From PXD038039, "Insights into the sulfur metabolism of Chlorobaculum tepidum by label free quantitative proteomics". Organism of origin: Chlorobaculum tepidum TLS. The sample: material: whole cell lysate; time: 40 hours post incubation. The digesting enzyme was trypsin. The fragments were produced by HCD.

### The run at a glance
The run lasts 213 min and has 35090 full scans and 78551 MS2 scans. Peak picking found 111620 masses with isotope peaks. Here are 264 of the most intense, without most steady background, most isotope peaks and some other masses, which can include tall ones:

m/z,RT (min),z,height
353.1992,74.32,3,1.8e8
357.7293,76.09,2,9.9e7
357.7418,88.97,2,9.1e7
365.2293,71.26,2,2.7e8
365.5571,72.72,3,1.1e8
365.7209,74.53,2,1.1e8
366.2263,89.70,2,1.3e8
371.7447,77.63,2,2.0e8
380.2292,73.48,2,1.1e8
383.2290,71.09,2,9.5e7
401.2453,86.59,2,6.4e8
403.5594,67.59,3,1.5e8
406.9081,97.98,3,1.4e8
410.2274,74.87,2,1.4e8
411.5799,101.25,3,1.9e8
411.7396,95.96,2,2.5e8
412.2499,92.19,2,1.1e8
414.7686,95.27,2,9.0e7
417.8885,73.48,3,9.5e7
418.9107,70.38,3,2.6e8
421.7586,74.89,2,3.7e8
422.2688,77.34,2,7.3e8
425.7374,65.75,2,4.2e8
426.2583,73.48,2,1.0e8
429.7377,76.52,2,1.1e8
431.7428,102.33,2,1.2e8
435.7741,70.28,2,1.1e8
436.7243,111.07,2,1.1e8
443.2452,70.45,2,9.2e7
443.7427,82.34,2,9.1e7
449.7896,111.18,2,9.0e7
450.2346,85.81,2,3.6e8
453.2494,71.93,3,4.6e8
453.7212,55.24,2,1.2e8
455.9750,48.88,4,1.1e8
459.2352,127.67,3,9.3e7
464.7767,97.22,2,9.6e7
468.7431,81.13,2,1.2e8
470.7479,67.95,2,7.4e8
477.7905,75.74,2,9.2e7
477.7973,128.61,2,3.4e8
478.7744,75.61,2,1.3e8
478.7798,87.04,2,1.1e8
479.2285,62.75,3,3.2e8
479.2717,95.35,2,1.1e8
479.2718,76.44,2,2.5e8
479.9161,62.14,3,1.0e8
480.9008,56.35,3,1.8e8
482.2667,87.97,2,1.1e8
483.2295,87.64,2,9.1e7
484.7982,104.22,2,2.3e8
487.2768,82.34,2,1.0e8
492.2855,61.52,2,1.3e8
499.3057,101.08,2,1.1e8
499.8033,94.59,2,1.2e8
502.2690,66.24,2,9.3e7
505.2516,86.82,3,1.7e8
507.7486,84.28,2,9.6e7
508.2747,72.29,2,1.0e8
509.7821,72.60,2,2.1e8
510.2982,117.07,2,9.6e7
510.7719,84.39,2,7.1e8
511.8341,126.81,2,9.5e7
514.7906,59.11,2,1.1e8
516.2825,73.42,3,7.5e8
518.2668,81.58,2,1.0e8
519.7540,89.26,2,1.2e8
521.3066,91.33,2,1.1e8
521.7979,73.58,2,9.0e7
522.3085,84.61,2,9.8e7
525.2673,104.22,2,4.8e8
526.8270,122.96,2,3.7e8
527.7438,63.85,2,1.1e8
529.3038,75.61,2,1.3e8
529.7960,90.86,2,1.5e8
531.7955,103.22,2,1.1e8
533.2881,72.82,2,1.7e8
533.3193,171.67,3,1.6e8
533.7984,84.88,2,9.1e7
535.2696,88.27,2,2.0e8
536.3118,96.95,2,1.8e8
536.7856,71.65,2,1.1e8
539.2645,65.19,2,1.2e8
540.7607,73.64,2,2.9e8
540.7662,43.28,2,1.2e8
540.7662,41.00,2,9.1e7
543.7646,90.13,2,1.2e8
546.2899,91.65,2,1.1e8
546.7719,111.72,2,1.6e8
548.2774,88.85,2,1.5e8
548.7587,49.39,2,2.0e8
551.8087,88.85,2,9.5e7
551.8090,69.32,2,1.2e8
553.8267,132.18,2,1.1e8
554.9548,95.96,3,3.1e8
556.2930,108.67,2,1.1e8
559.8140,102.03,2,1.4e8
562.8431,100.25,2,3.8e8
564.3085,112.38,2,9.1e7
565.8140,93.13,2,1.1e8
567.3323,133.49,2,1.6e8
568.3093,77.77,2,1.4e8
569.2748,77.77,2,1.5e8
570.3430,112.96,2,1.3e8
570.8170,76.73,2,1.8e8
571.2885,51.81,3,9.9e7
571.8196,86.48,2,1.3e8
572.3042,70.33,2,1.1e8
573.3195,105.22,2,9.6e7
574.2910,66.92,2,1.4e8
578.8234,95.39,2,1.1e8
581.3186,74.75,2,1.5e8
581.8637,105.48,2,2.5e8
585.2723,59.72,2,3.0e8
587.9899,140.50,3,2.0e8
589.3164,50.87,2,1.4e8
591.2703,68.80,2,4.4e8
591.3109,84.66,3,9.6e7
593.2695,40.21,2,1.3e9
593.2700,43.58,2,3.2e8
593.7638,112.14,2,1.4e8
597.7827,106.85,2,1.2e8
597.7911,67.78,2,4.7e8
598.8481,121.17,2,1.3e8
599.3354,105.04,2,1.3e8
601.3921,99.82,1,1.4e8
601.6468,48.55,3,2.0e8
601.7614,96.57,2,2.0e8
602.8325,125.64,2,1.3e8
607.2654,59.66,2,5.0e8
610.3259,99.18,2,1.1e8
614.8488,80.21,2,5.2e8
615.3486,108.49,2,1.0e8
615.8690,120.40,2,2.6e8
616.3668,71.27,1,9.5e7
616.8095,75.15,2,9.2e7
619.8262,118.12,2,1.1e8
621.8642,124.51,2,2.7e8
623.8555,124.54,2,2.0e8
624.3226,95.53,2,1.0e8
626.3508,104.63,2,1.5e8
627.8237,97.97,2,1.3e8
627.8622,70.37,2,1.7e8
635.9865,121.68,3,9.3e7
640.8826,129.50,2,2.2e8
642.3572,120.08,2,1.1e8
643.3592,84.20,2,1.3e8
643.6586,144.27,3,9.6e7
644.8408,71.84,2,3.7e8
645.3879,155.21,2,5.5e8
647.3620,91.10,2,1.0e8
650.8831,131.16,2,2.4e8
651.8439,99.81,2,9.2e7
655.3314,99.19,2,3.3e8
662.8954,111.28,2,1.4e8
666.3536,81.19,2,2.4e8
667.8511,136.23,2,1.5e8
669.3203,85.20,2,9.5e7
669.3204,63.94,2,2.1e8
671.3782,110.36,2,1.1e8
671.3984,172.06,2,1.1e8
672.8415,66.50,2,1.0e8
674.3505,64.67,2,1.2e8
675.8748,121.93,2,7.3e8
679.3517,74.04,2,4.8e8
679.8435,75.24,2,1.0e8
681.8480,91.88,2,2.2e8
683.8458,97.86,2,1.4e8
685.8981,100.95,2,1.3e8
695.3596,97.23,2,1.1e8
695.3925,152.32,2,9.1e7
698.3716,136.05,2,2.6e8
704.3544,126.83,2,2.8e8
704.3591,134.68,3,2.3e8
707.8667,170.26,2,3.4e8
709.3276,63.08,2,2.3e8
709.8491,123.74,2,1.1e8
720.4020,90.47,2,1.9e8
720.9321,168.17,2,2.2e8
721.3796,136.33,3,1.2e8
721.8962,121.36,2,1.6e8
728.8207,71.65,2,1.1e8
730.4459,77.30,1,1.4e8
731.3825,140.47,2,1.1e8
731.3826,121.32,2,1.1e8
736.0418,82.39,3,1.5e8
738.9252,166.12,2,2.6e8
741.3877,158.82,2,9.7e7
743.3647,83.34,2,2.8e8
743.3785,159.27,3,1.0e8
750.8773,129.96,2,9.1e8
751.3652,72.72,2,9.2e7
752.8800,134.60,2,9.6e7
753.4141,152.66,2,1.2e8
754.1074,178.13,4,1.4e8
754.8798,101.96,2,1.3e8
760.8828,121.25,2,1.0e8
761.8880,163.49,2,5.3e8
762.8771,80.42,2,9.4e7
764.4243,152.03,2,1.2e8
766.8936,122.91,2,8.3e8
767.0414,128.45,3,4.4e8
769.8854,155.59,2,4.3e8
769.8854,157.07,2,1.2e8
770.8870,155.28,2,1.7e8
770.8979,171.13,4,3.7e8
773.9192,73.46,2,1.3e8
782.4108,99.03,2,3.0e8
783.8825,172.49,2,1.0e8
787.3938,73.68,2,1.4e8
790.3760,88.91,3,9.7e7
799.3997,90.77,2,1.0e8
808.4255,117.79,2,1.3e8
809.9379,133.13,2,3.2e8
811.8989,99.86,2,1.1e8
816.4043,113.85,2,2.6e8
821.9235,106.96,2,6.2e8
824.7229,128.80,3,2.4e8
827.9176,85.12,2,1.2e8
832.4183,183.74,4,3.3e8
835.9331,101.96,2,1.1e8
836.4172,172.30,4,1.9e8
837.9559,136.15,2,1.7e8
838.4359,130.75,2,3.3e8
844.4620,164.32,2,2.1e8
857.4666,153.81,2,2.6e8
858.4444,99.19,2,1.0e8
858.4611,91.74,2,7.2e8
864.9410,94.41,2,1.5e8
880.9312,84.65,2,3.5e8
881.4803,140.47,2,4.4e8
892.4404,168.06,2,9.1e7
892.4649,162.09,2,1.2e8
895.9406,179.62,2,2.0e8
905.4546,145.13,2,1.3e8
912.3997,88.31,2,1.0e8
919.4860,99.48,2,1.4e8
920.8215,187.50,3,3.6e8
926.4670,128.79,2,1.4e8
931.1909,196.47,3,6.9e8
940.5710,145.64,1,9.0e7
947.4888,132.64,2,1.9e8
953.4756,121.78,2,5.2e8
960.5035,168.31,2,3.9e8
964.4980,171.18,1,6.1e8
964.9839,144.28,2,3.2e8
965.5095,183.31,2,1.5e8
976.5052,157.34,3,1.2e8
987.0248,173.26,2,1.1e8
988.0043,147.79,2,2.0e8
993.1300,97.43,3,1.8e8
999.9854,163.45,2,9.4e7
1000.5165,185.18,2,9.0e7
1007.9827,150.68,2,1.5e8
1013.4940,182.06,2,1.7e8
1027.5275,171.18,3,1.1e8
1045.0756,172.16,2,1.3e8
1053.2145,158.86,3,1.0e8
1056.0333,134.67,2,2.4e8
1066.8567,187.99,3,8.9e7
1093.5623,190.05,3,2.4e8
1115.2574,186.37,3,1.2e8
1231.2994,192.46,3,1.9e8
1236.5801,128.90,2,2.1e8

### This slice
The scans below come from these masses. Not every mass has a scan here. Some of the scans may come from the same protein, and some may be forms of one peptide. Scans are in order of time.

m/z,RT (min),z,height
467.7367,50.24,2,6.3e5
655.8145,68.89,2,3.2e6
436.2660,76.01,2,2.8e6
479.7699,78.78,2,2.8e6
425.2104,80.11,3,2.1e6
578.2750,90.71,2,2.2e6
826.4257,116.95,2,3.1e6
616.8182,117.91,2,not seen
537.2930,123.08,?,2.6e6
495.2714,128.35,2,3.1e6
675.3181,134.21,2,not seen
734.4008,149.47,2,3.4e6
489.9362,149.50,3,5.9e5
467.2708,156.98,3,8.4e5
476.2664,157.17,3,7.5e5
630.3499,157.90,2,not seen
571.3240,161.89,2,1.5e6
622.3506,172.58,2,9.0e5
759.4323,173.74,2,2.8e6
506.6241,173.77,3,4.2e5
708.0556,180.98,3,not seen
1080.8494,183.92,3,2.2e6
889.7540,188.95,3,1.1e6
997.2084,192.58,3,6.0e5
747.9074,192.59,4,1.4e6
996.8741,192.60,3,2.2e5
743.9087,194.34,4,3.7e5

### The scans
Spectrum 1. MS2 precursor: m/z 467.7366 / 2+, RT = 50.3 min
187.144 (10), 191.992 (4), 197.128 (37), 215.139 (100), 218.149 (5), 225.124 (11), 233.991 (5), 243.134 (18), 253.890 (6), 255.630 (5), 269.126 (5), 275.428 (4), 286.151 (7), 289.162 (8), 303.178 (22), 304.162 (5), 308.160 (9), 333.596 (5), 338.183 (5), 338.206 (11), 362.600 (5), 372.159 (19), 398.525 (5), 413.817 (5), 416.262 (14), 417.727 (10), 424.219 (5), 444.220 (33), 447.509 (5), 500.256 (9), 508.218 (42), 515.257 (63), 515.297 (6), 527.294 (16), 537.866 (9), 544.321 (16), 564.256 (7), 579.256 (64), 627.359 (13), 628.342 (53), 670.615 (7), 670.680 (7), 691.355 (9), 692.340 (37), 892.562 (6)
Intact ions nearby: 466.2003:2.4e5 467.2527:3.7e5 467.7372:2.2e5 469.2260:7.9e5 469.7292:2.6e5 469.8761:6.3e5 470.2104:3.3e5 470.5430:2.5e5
Peak annotations: 304.162 (y(2)); 508.218 (y(4)); 579.256 (y(5)); 692.340 (y(6)); 243.134 (b(2)); 286.151 (y(2)-H2O); 444.220 (y(4)-CH4SO); 515.257 (y(5)-CH4SO); 628.342 (y(6)-CH4SO); 225.124 (b(2)-H2O); 338.206 (b(3)-H2O); 215.139 (a(2))
Putative peptide: EILAGM[Oxidation]ER [firm]
Protein: DNA mismatch repair protein MutS (mutS, Q8KCC0)

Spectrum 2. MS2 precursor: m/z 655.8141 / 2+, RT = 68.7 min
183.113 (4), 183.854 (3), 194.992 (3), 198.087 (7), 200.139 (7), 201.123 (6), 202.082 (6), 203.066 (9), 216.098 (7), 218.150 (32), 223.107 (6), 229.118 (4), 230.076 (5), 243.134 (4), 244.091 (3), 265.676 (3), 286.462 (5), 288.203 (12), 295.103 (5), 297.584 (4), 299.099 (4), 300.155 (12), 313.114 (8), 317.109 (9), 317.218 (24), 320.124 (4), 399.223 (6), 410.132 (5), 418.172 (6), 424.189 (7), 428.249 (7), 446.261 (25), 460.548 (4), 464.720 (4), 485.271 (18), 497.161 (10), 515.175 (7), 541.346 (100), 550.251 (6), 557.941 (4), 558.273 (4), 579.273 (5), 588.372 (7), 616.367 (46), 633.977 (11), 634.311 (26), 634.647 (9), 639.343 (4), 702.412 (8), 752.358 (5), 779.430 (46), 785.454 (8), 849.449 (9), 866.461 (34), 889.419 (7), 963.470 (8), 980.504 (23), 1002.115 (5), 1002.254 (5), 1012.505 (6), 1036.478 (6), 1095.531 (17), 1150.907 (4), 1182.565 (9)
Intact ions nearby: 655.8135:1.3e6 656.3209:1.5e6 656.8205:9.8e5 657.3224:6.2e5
Peak annotations: 218.150 (y(2)); 317.218 (y(3)); 446.261 (y(4)); 616.367 (y(6)); 779.430 (y(7)); 866.461 (y(8)); 980.504 (y(9)); 1095.531 (y(10)); 1182.565 (y(11)); 216.098 (b(3)); 200.139 (y(2)-H2O); 201.123 (y(2)-NH3); 428.249 (y(4)-H2O); 963.470 (y(9)-NH3); 198.087 (b(3)-H2O); 313.114 (b(4)-H2O); 515.175 (b(6)-NH3); 202.082 (internal NS); 203.066 (internal SD); 229.118 (internal EV); 230.076 (internal DN); 243.134 (internal IE); 299.099 (internal SDN-H2O); 300.155 (internal GIE); 317.109 (internal SDN); 399.223 (internal GIEV)
Putative peptide: GASDNSYGIEVAK [firm]
Protein: DNA mismatch repair protein MutS (mutS, Q8KCC0)

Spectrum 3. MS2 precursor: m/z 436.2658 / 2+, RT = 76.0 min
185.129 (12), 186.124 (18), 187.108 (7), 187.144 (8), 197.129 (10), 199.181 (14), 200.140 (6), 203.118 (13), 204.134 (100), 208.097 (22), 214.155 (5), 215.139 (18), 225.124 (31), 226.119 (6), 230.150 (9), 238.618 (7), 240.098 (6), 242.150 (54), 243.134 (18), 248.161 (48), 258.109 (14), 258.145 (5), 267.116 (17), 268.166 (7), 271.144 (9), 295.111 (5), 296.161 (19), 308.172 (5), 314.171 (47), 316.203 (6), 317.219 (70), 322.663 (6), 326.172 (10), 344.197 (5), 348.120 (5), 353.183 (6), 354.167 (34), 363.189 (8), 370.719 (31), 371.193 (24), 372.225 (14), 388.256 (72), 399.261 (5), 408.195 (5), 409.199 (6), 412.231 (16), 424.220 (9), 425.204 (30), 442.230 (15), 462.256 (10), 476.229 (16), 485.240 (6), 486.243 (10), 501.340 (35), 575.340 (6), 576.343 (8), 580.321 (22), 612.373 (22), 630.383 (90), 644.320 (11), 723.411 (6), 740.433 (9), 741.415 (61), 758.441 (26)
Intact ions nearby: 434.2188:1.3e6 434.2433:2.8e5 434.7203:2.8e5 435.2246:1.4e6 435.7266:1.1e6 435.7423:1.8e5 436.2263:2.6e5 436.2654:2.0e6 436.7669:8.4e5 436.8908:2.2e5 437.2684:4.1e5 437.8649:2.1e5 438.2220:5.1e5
Peak annotations: 204.134 (y(2)); 317.219 (y(3)); 388.256 (y(4)); 501.340 (y(5)); 630.383 (y(6)); 758.441 (y(7)); 242.150 (b(2)); 371.193 (b(3)); 186.124 (y(2)-H2O); 187.108 (y(2)-NH3); 612.373 (y(6)-H2O); 740.433 (y(7)-H2O); 741.415 (y(7)-NH3); 370.719 (y(7)-H2O^2); 225.124 (b(2)-NH3); 353.183 (b(3)-H2O); 354.167 (b(3)-NH3); 214.155 (a(2)); 185.129 (internal IA); 215.139 (internal EI-CO); 240.098 (internal QE-H2O); 243.134 (internal EI); 258.109 (internal QE); 296.161 (internal EIA-H2O); 314.171 (internal EIA); 442.230 (internal QEIA)
Putative peptide: LQEIALGK [firm]
Protein: DNA mismatch repair protein MutS (mutS, Q8KCC0)
Apparently also in the isolation window: M[Oxidation]FLVDTK/2 at m/z 435.22, with 248.161 (y(2)); 295.111 (b(2)); 363.189 (y(3)); 408.195 (b(3)); 462.256 (y(4)); 575.340 (y(5))

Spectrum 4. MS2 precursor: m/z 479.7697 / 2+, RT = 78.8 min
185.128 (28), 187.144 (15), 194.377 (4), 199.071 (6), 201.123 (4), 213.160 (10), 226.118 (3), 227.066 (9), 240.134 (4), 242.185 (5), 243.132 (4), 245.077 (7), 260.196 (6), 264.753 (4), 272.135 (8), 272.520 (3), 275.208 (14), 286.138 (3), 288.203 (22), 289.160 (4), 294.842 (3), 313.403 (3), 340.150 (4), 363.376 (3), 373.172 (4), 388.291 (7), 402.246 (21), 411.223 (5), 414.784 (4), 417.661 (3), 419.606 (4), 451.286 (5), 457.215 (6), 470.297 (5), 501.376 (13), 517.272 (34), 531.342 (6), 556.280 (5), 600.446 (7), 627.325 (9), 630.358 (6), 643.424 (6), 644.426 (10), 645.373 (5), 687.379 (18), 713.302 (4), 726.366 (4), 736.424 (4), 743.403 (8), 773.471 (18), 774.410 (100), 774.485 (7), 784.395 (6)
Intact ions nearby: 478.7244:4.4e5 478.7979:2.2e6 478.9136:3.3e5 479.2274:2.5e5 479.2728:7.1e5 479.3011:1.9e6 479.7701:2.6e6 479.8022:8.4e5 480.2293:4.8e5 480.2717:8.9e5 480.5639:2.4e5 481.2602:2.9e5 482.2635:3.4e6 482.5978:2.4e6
Peak annotations: 289.160 (y(2)); 402.246 (y(3)); 517.272 (y(4)); 630.358 (y(5)); 687.379 (y(6)); 774.410 (y(7)); 185.128 (b(2)); 272.135 (y(2)-NH3); 201.123 (internal LS); 286.138 (internal GID); 373.172 (internal SGID)
Putative peptide: ALSGIDINR [firm]
Protein: DNA mismatch repair protein MutS (mutS, Q8KCC0)

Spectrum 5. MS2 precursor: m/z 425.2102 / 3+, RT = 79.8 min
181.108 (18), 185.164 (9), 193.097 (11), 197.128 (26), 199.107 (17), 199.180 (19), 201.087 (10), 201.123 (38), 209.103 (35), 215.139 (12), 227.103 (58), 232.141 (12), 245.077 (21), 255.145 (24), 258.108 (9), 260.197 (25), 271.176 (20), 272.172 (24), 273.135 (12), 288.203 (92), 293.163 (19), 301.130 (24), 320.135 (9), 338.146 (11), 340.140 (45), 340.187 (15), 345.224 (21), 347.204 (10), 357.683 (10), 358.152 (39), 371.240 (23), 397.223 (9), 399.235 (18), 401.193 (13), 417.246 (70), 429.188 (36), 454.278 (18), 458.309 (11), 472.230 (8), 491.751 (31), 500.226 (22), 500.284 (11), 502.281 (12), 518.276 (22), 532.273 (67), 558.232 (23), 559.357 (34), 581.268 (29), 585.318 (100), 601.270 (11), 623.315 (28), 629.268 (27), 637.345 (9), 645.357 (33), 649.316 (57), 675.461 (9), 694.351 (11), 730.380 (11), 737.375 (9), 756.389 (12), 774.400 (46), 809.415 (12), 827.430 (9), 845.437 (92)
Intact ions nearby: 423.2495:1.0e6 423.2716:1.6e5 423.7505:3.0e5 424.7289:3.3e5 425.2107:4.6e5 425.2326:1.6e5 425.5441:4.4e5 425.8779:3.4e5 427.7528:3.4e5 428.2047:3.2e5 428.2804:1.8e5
Peak annotations: 288.203 (y(2)); 417.246 (y(3)); 532.273 (y(4)); 645.357 (y(5)); 774.400 (y(6)); 845.437 (y(7)); 491.751 (y(8)^2); 429.188 (b(4)); 500.226 (b(5)); 629.268 (b(6)); 271.176 (y(2)-NH3); 399.235 (y(3)-H2O); 756.389 (y(6)-H2O); 827.430 (y(7)-H2O); 401.193 (a(4)); 472.230 (a(5)); 601.270 (a(6)); 320.135 (internal HAE-H2O); 338.146 (internal HAE); 358.152 (internal GYH)
Putative peptide: AGYHAELDELR [firm]
Protein: DNA mismatch repair protein MutS (mutS, Q8KCC0)

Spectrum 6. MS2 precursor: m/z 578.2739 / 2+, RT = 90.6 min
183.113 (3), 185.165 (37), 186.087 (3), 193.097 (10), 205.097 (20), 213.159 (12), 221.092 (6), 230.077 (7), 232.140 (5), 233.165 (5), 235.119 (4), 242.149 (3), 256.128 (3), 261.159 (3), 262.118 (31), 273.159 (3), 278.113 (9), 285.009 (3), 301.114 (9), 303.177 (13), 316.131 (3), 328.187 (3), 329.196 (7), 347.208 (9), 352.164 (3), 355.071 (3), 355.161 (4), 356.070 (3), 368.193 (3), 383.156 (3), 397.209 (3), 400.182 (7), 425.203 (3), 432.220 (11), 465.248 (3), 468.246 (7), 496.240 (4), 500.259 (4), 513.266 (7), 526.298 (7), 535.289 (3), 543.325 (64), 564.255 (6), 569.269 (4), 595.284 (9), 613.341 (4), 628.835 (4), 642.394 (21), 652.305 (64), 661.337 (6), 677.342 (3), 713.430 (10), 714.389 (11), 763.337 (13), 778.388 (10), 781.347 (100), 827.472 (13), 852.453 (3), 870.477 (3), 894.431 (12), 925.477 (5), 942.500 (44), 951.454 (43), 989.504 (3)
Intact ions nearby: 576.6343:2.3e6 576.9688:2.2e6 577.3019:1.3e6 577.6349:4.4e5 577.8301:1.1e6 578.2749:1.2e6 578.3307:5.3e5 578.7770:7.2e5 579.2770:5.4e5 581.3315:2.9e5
Peak annotations: 232.140 (y(2)); 303.177 (y(3)); 432.220 (y(4)); 595.284 (y(5)); 652.305 (y(6)); 781.347 (y(7)); 894.431 (y(8)); 951.454 (y(9)); 205.097 (b(2)); 262.118 (b(3)); 763.337 (y(7)-H2O); 569.269 (prec-H2O^2); 193.097 (internal GY-CO); 221.092 (internal GY)
Putative peptide: GFGIEGYEAGR [firm]
Protein: DNA mismatch repair protein MutS (mutS, Q8KCC0)
Apparently also in the isolation window: LVDNAVPSALR/2 at m/z 577.83, with 213.159 (b(2)); 328.187 (b(3)); 513.266 (b(5)); 543.325 (y(5)); 642.394 (y(6)); 713.430 (y(7)); 827.472 (y(8)); 942.500 (y(9))

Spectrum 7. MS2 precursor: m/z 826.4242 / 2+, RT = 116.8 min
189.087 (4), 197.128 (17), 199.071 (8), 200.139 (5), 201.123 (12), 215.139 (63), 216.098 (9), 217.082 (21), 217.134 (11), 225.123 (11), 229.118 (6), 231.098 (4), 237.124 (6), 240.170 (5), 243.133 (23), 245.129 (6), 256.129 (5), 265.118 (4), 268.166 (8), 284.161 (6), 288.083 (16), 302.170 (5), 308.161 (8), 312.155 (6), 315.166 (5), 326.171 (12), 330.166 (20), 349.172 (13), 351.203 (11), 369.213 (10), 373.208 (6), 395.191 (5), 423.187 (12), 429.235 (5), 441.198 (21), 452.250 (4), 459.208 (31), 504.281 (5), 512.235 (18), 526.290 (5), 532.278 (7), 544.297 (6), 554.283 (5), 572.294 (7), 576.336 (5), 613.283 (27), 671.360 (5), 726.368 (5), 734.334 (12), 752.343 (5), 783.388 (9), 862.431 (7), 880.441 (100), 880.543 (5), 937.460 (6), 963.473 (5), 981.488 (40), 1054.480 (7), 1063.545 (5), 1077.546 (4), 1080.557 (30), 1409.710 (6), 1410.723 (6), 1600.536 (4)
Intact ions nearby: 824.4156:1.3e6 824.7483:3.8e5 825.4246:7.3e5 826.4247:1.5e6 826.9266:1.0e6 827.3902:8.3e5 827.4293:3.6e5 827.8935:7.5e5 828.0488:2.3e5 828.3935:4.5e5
Peak annotations: 349.172 (y(3)); 512.235 (y(4)); 613.283 (y(5)); 726.368 (y(6)); 783.388 (y(7)); 880.441 (y(8)); 981.488 (y(9)); 1080.557 (y(10)); 1409.710 (y(13)); 243.133 (b(2)); 459.208 (b(4)); 572.294 (b(5)); 671.360 (b(6)); 862.431 (y(8)-H2O); 963.473 (y(9)-H2O); 225.123 (b(2)-H2O); 326.171 (b(3)-H2O); 441.198 (b(4)-H2O); 554.283 (b(5)-H2O); 215.139 (a(2)); 544.297 (a(5)); 189.087 (internal TD-CO); 199.071 (internal TD-H2O); 201.123 (internal VT); 217.082 (internal TD); 229.118 (internal DI); 237.124 (internal TY-CO); 256.129 (internal TPG); 265.118 (internal TY); 268.166 (internal PGI); 312.155 (internal ITD-H2O); 330.166 (internal ITD); 369.213 (internal TPGI); 429.235 (internal TDIV); 532.278 (internal PGITY); 1410.723 (y(13) 13C)
Putative peptide: EITDIVTPGITYSDK [firm]
Protein: DNA mismatch repair protein MutS (mutS, Q8KCC0)

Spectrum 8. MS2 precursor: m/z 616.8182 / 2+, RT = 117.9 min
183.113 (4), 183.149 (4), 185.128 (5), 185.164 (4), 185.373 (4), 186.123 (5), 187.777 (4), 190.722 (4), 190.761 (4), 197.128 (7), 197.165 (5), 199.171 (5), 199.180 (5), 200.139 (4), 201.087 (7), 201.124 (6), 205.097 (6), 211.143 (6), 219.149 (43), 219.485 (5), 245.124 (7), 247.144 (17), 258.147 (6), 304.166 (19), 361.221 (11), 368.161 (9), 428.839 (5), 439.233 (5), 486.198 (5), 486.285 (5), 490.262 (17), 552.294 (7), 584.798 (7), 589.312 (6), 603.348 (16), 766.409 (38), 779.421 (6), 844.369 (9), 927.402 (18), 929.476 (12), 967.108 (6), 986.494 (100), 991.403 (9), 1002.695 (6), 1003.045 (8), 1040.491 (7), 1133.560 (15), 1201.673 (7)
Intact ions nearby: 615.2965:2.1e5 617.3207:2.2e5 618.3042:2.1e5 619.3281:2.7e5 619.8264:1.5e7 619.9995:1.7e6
Peak annotations: 361.221 (y(3)); 490.262 (y(4)); 603.348 (y(5)); 766.409 (y(6)); 929.476 (y(7)); 986.494 (y(8)); 1133.560 (y(9)); 247.144 (b(2)); 304.166 (b(3)); 245.124 (y(2)-NH3); 219.149 (a(2)); 205.097 (internal FG); 368.161 (internal FGY)
Putative peptide: VFGYYIEVSR [firm]
Protein: DNA mismatch repair protein MutS (mutS, Q8KCC0)

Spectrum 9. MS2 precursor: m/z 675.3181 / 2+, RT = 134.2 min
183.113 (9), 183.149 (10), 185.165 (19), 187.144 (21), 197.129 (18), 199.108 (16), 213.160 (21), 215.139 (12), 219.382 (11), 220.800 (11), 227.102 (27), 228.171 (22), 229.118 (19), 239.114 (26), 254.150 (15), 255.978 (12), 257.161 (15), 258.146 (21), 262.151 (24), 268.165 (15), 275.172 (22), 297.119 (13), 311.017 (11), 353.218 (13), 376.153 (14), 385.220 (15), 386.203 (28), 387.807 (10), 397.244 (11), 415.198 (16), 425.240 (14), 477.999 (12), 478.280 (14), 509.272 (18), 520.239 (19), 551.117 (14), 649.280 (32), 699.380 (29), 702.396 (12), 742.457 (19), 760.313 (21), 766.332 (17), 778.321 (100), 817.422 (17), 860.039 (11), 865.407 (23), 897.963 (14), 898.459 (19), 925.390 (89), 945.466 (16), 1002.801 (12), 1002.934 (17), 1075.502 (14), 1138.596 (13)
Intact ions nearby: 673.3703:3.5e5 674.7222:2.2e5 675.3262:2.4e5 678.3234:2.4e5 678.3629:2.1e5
Peak annotations: 262.151 (y(2)); 520.239 (y(4)); 649.280 (y(5)); 778.321 (y(6)); 925.390 (y(7)); 425.240 (b(4)); 760.313 (y(6)-H2O); 197.129 (a(2)); 397.244 (a(4))
Putative peptide: [Gln->pyro-Glu]-QISLFEEEESR [good]
Protein: DNA mismatch repair protein MutS (mutS, Q8KCC0)

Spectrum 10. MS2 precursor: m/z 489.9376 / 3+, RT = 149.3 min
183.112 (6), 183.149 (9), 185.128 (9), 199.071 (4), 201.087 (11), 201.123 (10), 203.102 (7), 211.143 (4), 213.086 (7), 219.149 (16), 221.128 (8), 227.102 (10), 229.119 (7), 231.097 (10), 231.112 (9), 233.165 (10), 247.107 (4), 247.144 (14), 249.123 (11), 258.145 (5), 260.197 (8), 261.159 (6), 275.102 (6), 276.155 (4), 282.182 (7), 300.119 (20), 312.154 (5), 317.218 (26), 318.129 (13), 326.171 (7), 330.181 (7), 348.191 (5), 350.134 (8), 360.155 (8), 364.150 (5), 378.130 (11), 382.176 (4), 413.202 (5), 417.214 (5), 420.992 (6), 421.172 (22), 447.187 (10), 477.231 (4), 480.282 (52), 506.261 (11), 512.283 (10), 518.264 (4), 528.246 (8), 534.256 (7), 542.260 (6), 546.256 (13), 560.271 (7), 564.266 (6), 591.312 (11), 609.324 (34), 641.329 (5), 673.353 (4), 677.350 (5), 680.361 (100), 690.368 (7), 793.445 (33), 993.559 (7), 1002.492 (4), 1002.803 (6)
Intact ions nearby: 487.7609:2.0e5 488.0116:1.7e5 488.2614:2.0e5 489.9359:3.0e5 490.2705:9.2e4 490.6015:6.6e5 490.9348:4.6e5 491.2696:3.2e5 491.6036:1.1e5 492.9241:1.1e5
Peak annotations: 276.155 (y(2)); 690.368 (y(6)); 229.119 (b(2)); 326.171 (b(3)); 258.145 (y(2)-H2O); 673.353 (y(6)-NH3); 201.123 (a(2))
Putative peptide: LDPLPELAETIEK [good]
Protein: DNA mismatch repair protein MutS (mutS, Q8KCC0)
Apparently also in the isolation window: VFTESLLAEYGIK/3 at m/z 490.60, with 247.144 (b(2)); 260.197 (y(2)); 317.218 (y(3)); 348.191 (b(3)); 477.231 (b(4)); 480.282 (y(4)); 564.266 (b(5)); 609.324 (y(5)); 677.350 (b(6)); 680.361 (y(6)); 793.445 (y(7)); 993.559 (y(9))

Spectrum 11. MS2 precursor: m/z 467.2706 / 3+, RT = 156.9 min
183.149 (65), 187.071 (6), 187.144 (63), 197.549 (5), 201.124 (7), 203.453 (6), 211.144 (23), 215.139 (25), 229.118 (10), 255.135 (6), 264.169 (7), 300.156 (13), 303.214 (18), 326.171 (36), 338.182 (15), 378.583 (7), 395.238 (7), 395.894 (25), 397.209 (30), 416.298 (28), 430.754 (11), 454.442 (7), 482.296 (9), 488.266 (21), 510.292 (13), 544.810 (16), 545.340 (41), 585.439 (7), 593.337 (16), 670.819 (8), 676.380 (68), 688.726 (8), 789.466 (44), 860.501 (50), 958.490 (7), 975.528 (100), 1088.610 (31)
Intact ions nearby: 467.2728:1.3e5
Peak annotations: 303.214 (y(2)); 416.298 (y(3)); 545.340 (y(4)); 676.380 (y(5)); 789.466 (y(6)); 395.238 (y(6)^2); 860.501 (y(7)); 430.754 (y(7)^2); 975.528 (y(8)); 488.266 (y(8)^2); 1088.610 (y(9)); 544.810 (y(9)^2); 593.337 (y(10)^2); 395.894 (y(10)^3); 215.139 (b(2)); 264.169 (y(4)-H2O^2); 187.144 (a(2)); 183.149 (internal PL-CO); 187.071 (internal DA); 201.124 (internal LD-CO); 211.144 (internal PL); 229.118 (internal LD); 300.156 (internal LDA); 326.171 (internal PLD); 397.209 (internal PLDA); 510.292 (internal PLDAL)
Putative peptide: LTPLDALMELKR [firm]
Protein: DNA mismatch repair protein MutS (mutS, Q8KCC0)

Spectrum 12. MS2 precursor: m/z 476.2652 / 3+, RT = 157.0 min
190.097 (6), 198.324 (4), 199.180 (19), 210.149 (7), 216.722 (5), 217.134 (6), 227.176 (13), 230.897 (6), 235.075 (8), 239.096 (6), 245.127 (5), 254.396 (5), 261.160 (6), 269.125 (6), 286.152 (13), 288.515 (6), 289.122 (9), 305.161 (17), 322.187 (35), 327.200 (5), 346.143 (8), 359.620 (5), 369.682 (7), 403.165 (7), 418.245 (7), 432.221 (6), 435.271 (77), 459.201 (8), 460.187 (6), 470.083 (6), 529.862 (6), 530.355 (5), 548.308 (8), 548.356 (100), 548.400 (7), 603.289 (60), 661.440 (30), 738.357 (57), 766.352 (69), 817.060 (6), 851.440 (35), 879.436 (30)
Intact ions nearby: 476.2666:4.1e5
Peak annotations: 322.187 (y(2)); 435.271 (y(3)); 548.356 (y(4)); 661.440 (y(5)); 286.152 (b(2)); 603.289 (b(5)); 766.352 (b(6)); 879.436 (b(7)); 305.161 (y(2)-NH3); 418.245 (y(3)-NH3); 269.125 (b(2)-NH3); 738.357 (a(6)); 851.440 (a(7)); 199.180 (internal LL-CO); 227.176 (internal LL); 261.160 (internal LF)
Putative peptide: ERYPGYLLLFR [firm]
Protein: DNA mismatch repair protein MutS (mutS, Q8KCC0)

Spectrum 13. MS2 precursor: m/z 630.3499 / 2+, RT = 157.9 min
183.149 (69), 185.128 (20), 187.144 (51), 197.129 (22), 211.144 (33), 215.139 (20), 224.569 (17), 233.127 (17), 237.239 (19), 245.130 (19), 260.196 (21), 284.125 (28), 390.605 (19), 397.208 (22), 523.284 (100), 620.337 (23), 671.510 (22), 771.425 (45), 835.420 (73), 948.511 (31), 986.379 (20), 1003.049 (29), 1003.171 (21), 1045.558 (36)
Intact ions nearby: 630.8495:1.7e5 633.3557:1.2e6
Compared with scan 11, the neutral mass is about 140.10 Da lighter. Shared peaks include that scan's b(2). Shifted by that mass, divided by the ion's charge: scan 11's y(8) to 835.420 (y(7) here), y(9) to 948.511 (y(8) here), y(10)^2 to 523.284 (y(9)^2 here).
Peak annotations: 260.196 (y(2)); 835.420 (y(7)); 948.511 (y(8)); 1045.558 (y(9)); 523.284 (y(9)^2); 215.139 (b(2)); 771.425 (y(7)-CH4SO); 197.129 (b(2)-H2O); 187.144 (a(2)); 183.149 (internal PL-CO); 185.128 (internal AL); 211.144 (internal PL); 397.208 (internal PLDA)
Putative peptide: LTPLDALM[Oxidation]ELK [good]
Protein: DNA mismatch repair protein MutS (mutS, Q8KCC0)

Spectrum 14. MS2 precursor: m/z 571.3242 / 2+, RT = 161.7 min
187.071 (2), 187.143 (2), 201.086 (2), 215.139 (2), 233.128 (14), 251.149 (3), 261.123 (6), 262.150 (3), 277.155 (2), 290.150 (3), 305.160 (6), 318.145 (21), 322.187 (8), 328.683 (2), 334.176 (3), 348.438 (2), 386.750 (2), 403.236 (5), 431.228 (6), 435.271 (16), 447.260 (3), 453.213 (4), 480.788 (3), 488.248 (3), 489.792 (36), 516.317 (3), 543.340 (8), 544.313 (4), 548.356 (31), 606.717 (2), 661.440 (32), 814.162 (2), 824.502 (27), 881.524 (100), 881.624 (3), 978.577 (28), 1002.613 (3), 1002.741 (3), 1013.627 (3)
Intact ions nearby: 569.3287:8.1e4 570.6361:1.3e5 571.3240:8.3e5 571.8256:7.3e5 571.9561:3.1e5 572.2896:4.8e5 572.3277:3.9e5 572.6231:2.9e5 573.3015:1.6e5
Compared with scan 12, the neutral mass is about 285.14 Da lighter. Recurring here: scan 12's y(2), y(3), y(4) and y(5). Moved by the same mass: scan 12's b(5) to 318.145 (b(3) here).
Peak annotations: 322.187 (y(2)); 435.271 (y(3)); 548.356 (y(4)); 661.440 (y(5)); 824.502 (y(6)); 881.524 (y(7)); 978.577 (y(8)); 489.792 (y(8)^2); 261.123 (b(2)); 318.145 (b(3)); 305.160 (y(2)-NH3); 233.128 (a(2)); 290.150 (a(3)); 277.155 (internal YL); 334.176 (internal GYL); 431.228 (internal PGYL); 447.260 (internal GYLL); 544.313 (internal PGYLL)
Putative peptide: YPGYLLLFR [firm]
Protein: DNA mismatch repair protein MutS (mutS, Q8KCC0)

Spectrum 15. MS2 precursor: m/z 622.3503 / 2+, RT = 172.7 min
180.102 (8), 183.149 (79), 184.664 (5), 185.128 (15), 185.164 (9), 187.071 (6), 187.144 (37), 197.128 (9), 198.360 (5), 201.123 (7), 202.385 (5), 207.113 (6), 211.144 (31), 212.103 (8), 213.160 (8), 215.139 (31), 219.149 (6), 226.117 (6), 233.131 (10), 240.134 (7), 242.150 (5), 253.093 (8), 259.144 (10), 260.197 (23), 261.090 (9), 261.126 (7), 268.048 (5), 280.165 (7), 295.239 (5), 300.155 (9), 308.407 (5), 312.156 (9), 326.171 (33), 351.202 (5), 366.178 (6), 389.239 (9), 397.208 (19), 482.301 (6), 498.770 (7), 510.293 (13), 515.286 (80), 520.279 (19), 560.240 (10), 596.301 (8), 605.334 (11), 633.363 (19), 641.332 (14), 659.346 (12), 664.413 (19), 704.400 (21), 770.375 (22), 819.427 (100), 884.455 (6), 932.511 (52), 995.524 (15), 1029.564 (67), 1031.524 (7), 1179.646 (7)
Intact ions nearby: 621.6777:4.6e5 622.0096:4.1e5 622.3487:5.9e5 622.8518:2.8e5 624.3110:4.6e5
Against scan 13, the neutral mass is about 16.00 Da lighter. The peaks in common include that scan's b(2) and y(2). Shifted by that mass, divided by the ion's charge: that scan's y(7) to 819.427, y(8) to 932.511, y(9) to 1029.564, y(9)^2 to 515.286.
Peak annotations: 260.197 (y(2)); 389.239 (y(3)); 520.279 (y(4)); 633.363 (y(5)); 704.400 (y(6)); 819.427 (y(7)); 932.511 (y(8)); 1029.564 (y(9)); 515.286 (y(9)^2); 215.139 (b(2)); 197.128 (b(2)-H2O); 187.144 (a(2)); 183.149 (internal PL-CO); 185.128 (internal AL); 187.071 (internal DA); 211.144 (internal PL); 261.090 (internal ME); 300.155 (internal LDA); 326.171 (internal PLD); 397.208 (internal PLDA); 510.293 (internal PLDAL); 641.332 (internal PLDALM)
Putative peptide: LTPLDALMELK [firm]
Protein: DNA mismatch repair protein MutS (mutS, Q8KCC0)

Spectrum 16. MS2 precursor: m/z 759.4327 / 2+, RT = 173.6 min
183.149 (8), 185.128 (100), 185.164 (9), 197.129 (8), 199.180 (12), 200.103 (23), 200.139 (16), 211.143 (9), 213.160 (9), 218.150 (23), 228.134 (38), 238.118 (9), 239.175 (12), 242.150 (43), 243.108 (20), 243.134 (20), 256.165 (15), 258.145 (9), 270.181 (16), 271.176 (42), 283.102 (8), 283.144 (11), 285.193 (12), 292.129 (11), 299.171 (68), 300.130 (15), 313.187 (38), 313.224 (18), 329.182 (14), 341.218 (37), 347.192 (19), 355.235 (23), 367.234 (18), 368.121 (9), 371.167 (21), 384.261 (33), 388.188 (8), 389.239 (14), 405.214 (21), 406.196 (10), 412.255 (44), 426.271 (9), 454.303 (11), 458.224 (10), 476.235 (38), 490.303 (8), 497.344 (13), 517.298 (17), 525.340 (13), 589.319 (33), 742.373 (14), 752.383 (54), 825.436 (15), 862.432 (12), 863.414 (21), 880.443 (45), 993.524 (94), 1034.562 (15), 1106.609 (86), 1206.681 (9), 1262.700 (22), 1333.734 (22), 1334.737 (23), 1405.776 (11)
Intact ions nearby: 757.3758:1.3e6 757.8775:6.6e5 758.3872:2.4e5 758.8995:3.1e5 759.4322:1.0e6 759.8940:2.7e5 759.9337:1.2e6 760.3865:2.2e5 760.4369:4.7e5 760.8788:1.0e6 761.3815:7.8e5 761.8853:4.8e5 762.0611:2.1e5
Peak annotations: 218.150 (y(2)); 347.192 (y(3)); 476.235 (y(4)); 589.319 (y(5)); 752.383 (y(6)); 880.443 (y(7)); 993.524 (y(8)); 1106.609 (y(9)); 1262.700 (y(11)); 1333.734 (y(12)); 185.128 (b(2)); 256.165 (b(3)); 313.187 (b(4)); 412.255 (b(5)); 525.340 (b(6)); 200.139 (y(2)-H2O); 329.182 (y(3)-H2O); 458.224 (y(4)-H2O); 862.432 (y(7)-H2O); 863.414 (y(7)-NH3); 285.193 (a(4)); 384.261 (a(5)); 497.344 (a(6)); 185.164 (internal VI-CO); 200.103 (internal AAG); 213.160 (internal VI); 228.134 (internal AGV); 242.150 (internal LQ); 243.134 (internal LE); 270.181 (internal GVI); 292.129 (internal QY); 299.171 (internal AAGV); 341.218 (internal AGVI); 355.235 (internal ILQ); 388.188 (internal YLE-H2O); 405.214 (internal LQY); 406.196 (internal YLE); 454.303 (internal VILQ); 1334.737 (y(12) 13C)
Putative peptide: IAAGVILQYLEEAK [firm]
Protein: DNA mismatch repair protein MutS (mutS, Q8KCC0)

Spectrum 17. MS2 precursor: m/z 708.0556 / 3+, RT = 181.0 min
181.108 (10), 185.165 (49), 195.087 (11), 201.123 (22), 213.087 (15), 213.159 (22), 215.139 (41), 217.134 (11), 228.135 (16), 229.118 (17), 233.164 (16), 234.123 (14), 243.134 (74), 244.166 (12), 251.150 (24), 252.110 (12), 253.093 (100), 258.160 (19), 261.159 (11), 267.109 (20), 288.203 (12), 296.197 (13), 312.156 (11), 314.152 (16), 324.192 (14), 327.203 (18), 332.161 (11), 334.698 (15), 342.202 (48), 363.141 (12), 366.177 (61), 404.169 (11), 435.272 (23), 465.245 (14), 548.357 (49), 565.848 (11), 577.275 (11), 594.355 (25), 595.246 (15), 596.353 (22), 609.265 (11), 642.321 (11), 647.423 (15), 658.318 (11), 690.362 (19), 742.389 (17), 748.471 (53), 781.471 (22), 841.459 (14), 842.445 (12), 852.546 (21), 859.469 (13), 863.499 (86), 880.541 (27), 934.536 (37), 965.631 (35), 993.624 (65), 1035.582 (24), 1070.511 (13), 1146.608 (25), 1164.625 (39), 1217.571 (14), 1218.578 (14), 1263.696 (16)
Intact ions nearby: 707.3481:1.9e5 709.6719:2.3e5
Peak annotations: 288.203 (y(2)); 435.272 (y(3)); 548.357 (y(4)); 647.423 (y(5)); 748.471 (y(6)); 863.499 (y(7)); 934.536 (y(8)); 1035.582 (y(9)); 1164.625 (y(10)); 1263.696 (y(11)); 213.159 (b(2)); 327.203 (b(3)); 859.469 (b(8)); 1146.608 (y(10)-H2O); 642.321 (b(6)-NH3); 742.389 (b(7)-H2O); 841.459 (b(8)-H2O); 842.445 (b(8)-NH3); 185.165 (a(2))
Putative peptide: IVNFNATVVETADTVIFLR [firm]
Protein: DNA mismatch repair protein MutS (mutS, Q8KCC0)

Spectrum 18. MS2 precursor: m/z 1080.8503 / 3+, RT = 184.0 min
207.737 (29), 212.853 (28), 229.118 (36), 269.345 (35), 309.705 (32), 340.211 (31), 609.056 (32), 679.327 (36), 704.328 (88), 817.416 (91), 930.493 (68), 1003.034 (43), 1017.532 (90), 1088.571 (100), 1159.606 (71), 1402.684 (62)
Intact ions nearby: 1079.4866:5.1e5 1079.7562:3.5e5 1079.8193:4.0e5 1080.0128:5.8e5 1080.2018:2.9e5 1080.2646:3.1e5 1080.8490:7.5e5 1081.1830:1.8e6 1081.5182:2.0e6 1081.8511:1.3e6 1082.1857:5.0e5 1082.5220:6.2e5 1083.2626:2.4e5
Peak annotations: 704.328 (y(6)); 817.416 (y(7)); 930.493 (y(8)); 1017.532 (y(9)); 1088.571 (y(10)); 1159.606 (y(11)); 1402.684 (y(13)); 229.118 (internal VE)
Putative peptide: VGASDNLTSGESTFLVEMNEAASILNNATER [tentative]
Protein: DNA mismatch repair protein MutS (mutS, Q8KCC0), if the peptide is right

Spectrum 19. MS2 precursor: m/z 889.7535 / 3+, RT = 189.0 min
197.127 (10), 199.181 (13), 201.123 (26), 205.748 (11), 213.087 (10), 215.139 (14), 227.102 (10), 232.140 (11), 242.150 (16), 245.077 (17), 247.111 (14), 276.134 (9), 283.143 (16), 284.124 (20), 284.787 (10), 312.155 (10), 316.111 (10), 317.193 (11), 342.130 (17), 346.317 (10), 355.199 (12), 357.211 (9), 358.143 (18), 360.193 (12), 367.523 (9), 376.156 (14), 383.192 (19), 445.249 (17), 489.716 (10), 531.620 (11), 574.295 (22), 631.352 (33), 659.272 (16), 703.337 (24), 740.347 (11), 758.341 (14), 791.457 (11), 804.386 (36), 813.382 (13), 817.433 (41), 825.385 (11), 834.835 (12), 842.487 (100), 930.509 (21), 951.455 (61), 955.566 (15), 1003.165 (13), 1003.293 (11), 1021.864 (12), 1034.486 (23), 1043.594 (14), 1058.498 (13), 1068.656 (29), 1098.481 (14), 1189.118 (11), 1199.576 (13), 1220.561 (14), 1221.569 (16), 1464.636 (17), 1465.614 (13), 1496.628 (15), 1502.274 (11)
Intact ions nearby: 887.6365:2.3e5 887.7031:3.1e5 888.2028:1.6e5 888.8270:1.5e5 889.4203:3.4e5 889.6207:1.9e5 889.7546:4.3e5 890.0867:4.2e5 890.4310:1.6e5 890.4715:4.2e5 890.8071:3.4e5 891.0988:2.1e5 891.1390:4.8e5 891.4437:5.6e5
Peak annotations: 317.193 (y(3)); 445.249 (y(4)); 574.295 (y(5)); 703.337 (y(6)); 804.386 (y(7)); 951.455 (y(8)); 1098.481 (y(9)); 201.123 (b(2)); 1034.486 (y(9)-CH4SO); 1220.561 (y(10)-CH4SO); 1464.636 (y(12)-CH4SO); 1221.569 (y(10)-CH4SO 13C)
Putative peptide: SLFSGALFTTLDEWM[Oxidation]FTEEQAAR picked at isotope +1 [good]
Protein: DNA mismatch repair protein MutS (mutS, Q8KCC0)

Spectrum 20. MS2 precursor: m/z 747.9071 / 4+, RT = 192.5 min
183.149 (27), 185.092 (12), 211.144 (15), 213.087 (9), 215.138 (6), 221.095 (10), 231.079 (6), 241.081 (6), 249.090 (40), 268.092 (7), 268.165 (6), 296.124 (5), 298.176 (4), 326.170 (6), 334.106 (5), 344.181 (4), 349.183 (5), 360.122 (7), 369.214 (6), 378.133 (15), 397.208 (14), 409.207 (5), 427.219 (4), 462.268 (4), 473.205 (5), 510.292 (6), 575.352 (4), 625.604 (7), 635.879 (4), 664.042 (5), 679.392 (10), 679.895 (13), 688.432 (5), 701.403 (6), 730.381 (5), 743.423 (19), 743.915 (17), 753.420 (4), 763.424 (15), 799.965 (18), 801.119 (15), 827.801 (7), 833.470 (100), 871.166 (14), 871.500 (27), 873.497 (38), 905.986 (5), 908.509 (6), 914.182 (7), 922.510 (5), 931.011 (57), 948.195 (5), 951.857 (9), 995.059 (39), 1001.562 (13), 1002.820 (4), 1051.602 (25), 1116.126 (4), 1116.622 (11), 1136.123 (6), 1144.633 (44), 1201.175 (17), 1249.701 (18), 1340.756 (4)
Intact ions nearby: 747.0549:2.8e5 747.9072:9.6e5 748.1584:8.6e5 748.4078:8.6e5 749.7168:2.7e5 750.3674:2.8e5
Peak annotations: 349.183 (y(3)); 462.268 (y(4)); 575.352 (y(5)); 688.432 (y(6)); 1001.562 (y(9)); 635.879 (y(11)^2); 679.392 (y(12)^2); 743.423 (y(13)^2); 799.965 (y(14)^2); 873.497 (y(15)^2); 931.011 (y(16)^2); 995.059 (y(17)^2); 1051.602 (y(18)^2); 701.403 (y(18)^3); 1116.126 (y(19)^2); 1144.633 (y(20)^2); 763.424 (y(20)^3); 1201.175 (y(21)^2); 801.119 (y(21)^3); 1249.701 (y(22)^2); 833.470 (y(22)^3); 871.166 (y(23)^3); 914.182 (y(24)^3); 249.090 (b(2)); 378.133 (b(3)); 1340.756 (y(12)-NH3); 1136.123 (y(20)-NH3^2); 185.092 (b(2)-CH4SO); 231.079 (b(2)-H2O); 360.122 (b(3)-H2O); 427.219 (b(4)-CH4SO); 473.205 (b(4)-H2O); 221.095 (a(2)); 183.149 (internal LP-CO); 211.144 (internal LP); 268.165 (internal PLG); 326.170 (internal TEL-H2O); 344.181 (internal TEL); 397.208 (internal PLGE); 510.292 (internal PLGEL); 679.895 (y(12)^2 13C); 871.500 (y(23)^3 13C); 1116.622 (y(19)^2 13C)
Putative peptide: M[Oxidation]TELPLGELKDFLQSLRPSEILISSR [firm]
Protein: DNA mismatch repair protein MutS (mutS, Q8KCC0)

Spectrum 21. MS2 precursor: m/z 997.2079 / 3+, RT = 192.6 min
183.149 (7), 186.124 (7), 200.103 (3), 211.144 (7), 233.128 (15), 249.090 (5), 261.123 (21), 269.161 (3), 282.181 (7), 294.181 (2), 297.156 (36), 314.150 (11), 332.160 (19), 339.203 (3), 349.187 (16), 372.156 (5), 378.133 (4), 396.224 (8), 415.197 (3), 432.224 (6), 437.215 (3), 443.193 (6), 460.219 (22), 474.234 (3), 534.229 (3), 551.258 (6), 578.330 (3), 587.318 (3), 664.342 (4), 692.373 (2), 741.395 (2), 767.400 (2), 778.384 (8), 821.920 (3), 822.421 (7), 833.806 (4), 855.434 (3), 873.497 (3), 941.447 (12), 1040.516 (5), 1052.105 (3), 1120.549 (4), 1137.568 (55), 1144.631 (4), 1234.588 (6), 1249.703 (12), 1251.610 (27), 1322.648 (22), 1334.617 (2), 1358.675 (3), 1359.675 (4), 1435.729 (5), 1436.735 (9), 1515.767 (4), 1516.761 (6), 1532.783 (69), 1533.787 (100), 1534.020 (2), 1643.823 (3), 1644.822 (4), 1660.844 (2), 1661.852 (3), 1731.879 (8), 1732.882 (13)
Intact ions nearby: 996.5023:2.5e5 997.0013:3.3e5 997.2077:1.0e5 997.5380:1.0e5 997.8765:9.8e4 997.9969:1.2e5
Peak annotations: 349.187 (y(3)); 873.497 (y(15)^2); 1144.631 (y(20)^2); 1249.703 (y(22)^2); 249.090 (b(2)); 378.133 (b(3))
Putative peptide: M[Oxidation]TELPLGELKDFLQSLRPSEILISSR picked at isotope +1 [tentative]
Protein: DNA mismatch repair protein MutS (mutS, Q8KCC0), if the peptide is right

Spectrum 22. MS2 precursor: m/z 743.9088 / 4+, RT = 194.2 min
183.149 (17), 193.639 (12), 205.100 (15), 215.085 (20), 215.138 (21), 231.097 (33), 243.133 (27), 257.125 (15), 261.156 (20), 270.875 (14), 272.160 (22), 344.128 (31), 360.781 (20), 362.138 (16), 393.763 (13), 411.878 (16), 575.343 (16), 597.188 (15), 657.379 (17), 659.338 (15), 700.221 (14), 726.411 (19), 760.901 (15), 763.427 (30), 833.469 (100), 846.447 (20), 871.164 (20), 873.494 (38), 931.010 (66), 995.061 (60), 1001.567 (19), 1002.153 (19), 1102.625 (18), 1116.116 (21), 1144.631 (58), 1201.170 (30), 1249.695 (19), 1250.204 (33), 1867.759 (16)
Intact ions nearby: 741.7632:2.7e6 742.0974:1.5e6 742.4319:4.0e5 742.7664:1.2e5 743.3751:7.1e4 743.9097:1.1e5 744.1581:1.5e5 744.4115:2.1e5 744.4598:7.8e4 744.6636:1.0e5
Against scan 20, the neutral mass is about 15.99 Da lighter. Recurring here: that scan's y(17)^2, y(19)^2, y(20)^2, y(20)^3, y(21)^2, y(22)^2, y(22)^3 and y(23)^3. Shifted by that mass: that scan's b(3) to 362.138.
Peak annotations: 575.343 (y(5)); 1001.567 (y(9)); 873.494 (y(15)^2); 931.010 (y(16)^2); 995.061 (y(17)^2); 1116.116 (y(19)^2); 1144.631 (y(20)^2); 763.427 (y(20)^3); 1201.170 (y(21)^2); 1249.695 (y(22)^2); 833.469 (y(22)^3); 871.164 (y(23)^3); 362.138 (b(3)); 215.085 (b(2)-H2O); 344.128 (b(3)-H2O); 205.100 (a(2)); 215.138 (internal EL-CO); 231.097 (internal TE); 243.133 (internal EL); 1250.204 (y(22)^2 13C)
Putative peptide: MTELPLGELKDFLQSLRPSEILISSR [good]
Protein: DNA mismatch repair protein MutS (mutS, Q8KCC0)

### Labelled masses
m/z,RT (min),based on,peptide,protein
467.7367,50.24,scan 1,EILAGM[Oxidation]ER,mutS
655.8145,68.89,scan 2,GASDNSYGIEVAK,mutS
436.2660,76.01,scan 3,LQEIALGK,mutS
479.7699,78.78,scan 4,ALSGIDINR,mutS
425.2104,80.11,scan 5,AGYHAELDELR,mutS
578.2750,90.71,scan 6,GFGIEGYEAGR,mutS
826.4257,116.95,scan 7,EITDIVTPGITYSDK,mutS
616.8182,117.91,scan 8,VFGYYIEVSR,mutS
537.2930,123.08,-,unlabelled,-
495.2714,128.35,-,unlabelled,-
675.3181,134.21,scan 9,[Gln->pyro-Glu]-QISLFEEEESR,mutS
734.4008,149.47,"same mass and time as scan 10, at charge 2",LDPLPELAETIEK,mutS
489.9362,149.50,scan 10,LDPLPELAETIEK,mutS
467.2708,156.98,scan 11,LTPLDALMELKR,mutS
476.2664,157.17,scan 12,ERYPGYLLLFR,mutS
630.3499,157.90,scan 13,LTPLDALM[Oxidation]ELK,mutS
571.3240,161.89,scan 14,YPGYLLLFR,mutS
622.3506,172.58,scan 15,LTPLDALMELK,mutS
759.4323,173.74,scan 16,IAAGVILQYLEEAK,mutS
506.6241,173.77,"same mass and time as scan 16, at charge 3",IAAGVILQYLEEAK,mutS
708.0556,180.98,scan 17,IVNFNATVVETADTVIFLR,mutS
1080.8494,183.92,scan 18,VGASDNLTSGESTFLVEMNEAASILNNATER (uncertain),"mutS, if the peptide is right"
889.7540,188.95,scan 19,SLFSGALFTTLDEWM[Oxidation]FTEEQAAR picked at isotope +1,mutS
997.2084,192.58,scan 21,M[Oxidation]TELPLGELKDFLQSLRPSEILISSR picked at isotope +1 (uncertain),"mutS, if the peptide is right"
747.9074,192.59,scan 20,M[Oxidation]TELPLGELKDFLQSLRPSEILISSR,mutS
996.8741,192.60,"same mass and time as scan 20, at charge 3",M[Oxidation]TELPLGELKDFLQSLRPSEILISSR,mutS
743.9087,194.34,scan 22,MTELPLGELKDFLQSLRPSEILISSR,mutS

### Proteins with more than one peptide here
- Scans 1, 2, 3, 4, 5, 6, 7, 8, 9, 10, 11, 12, 13, 14, 15, 16, 17, 19, 20 and 22: 18 peptides of DNA mismatch repair protein MutS (mutS, Q8KCC0). These scans cover residues 24-34, 111-125, 163-188, 199-221, 234-258, 411-423, 441-451, 484-493, 758-776, 781-793, 807-814, 834-844 and 848-876 of its 878 residues. Scans 18 and 21 may belong here too.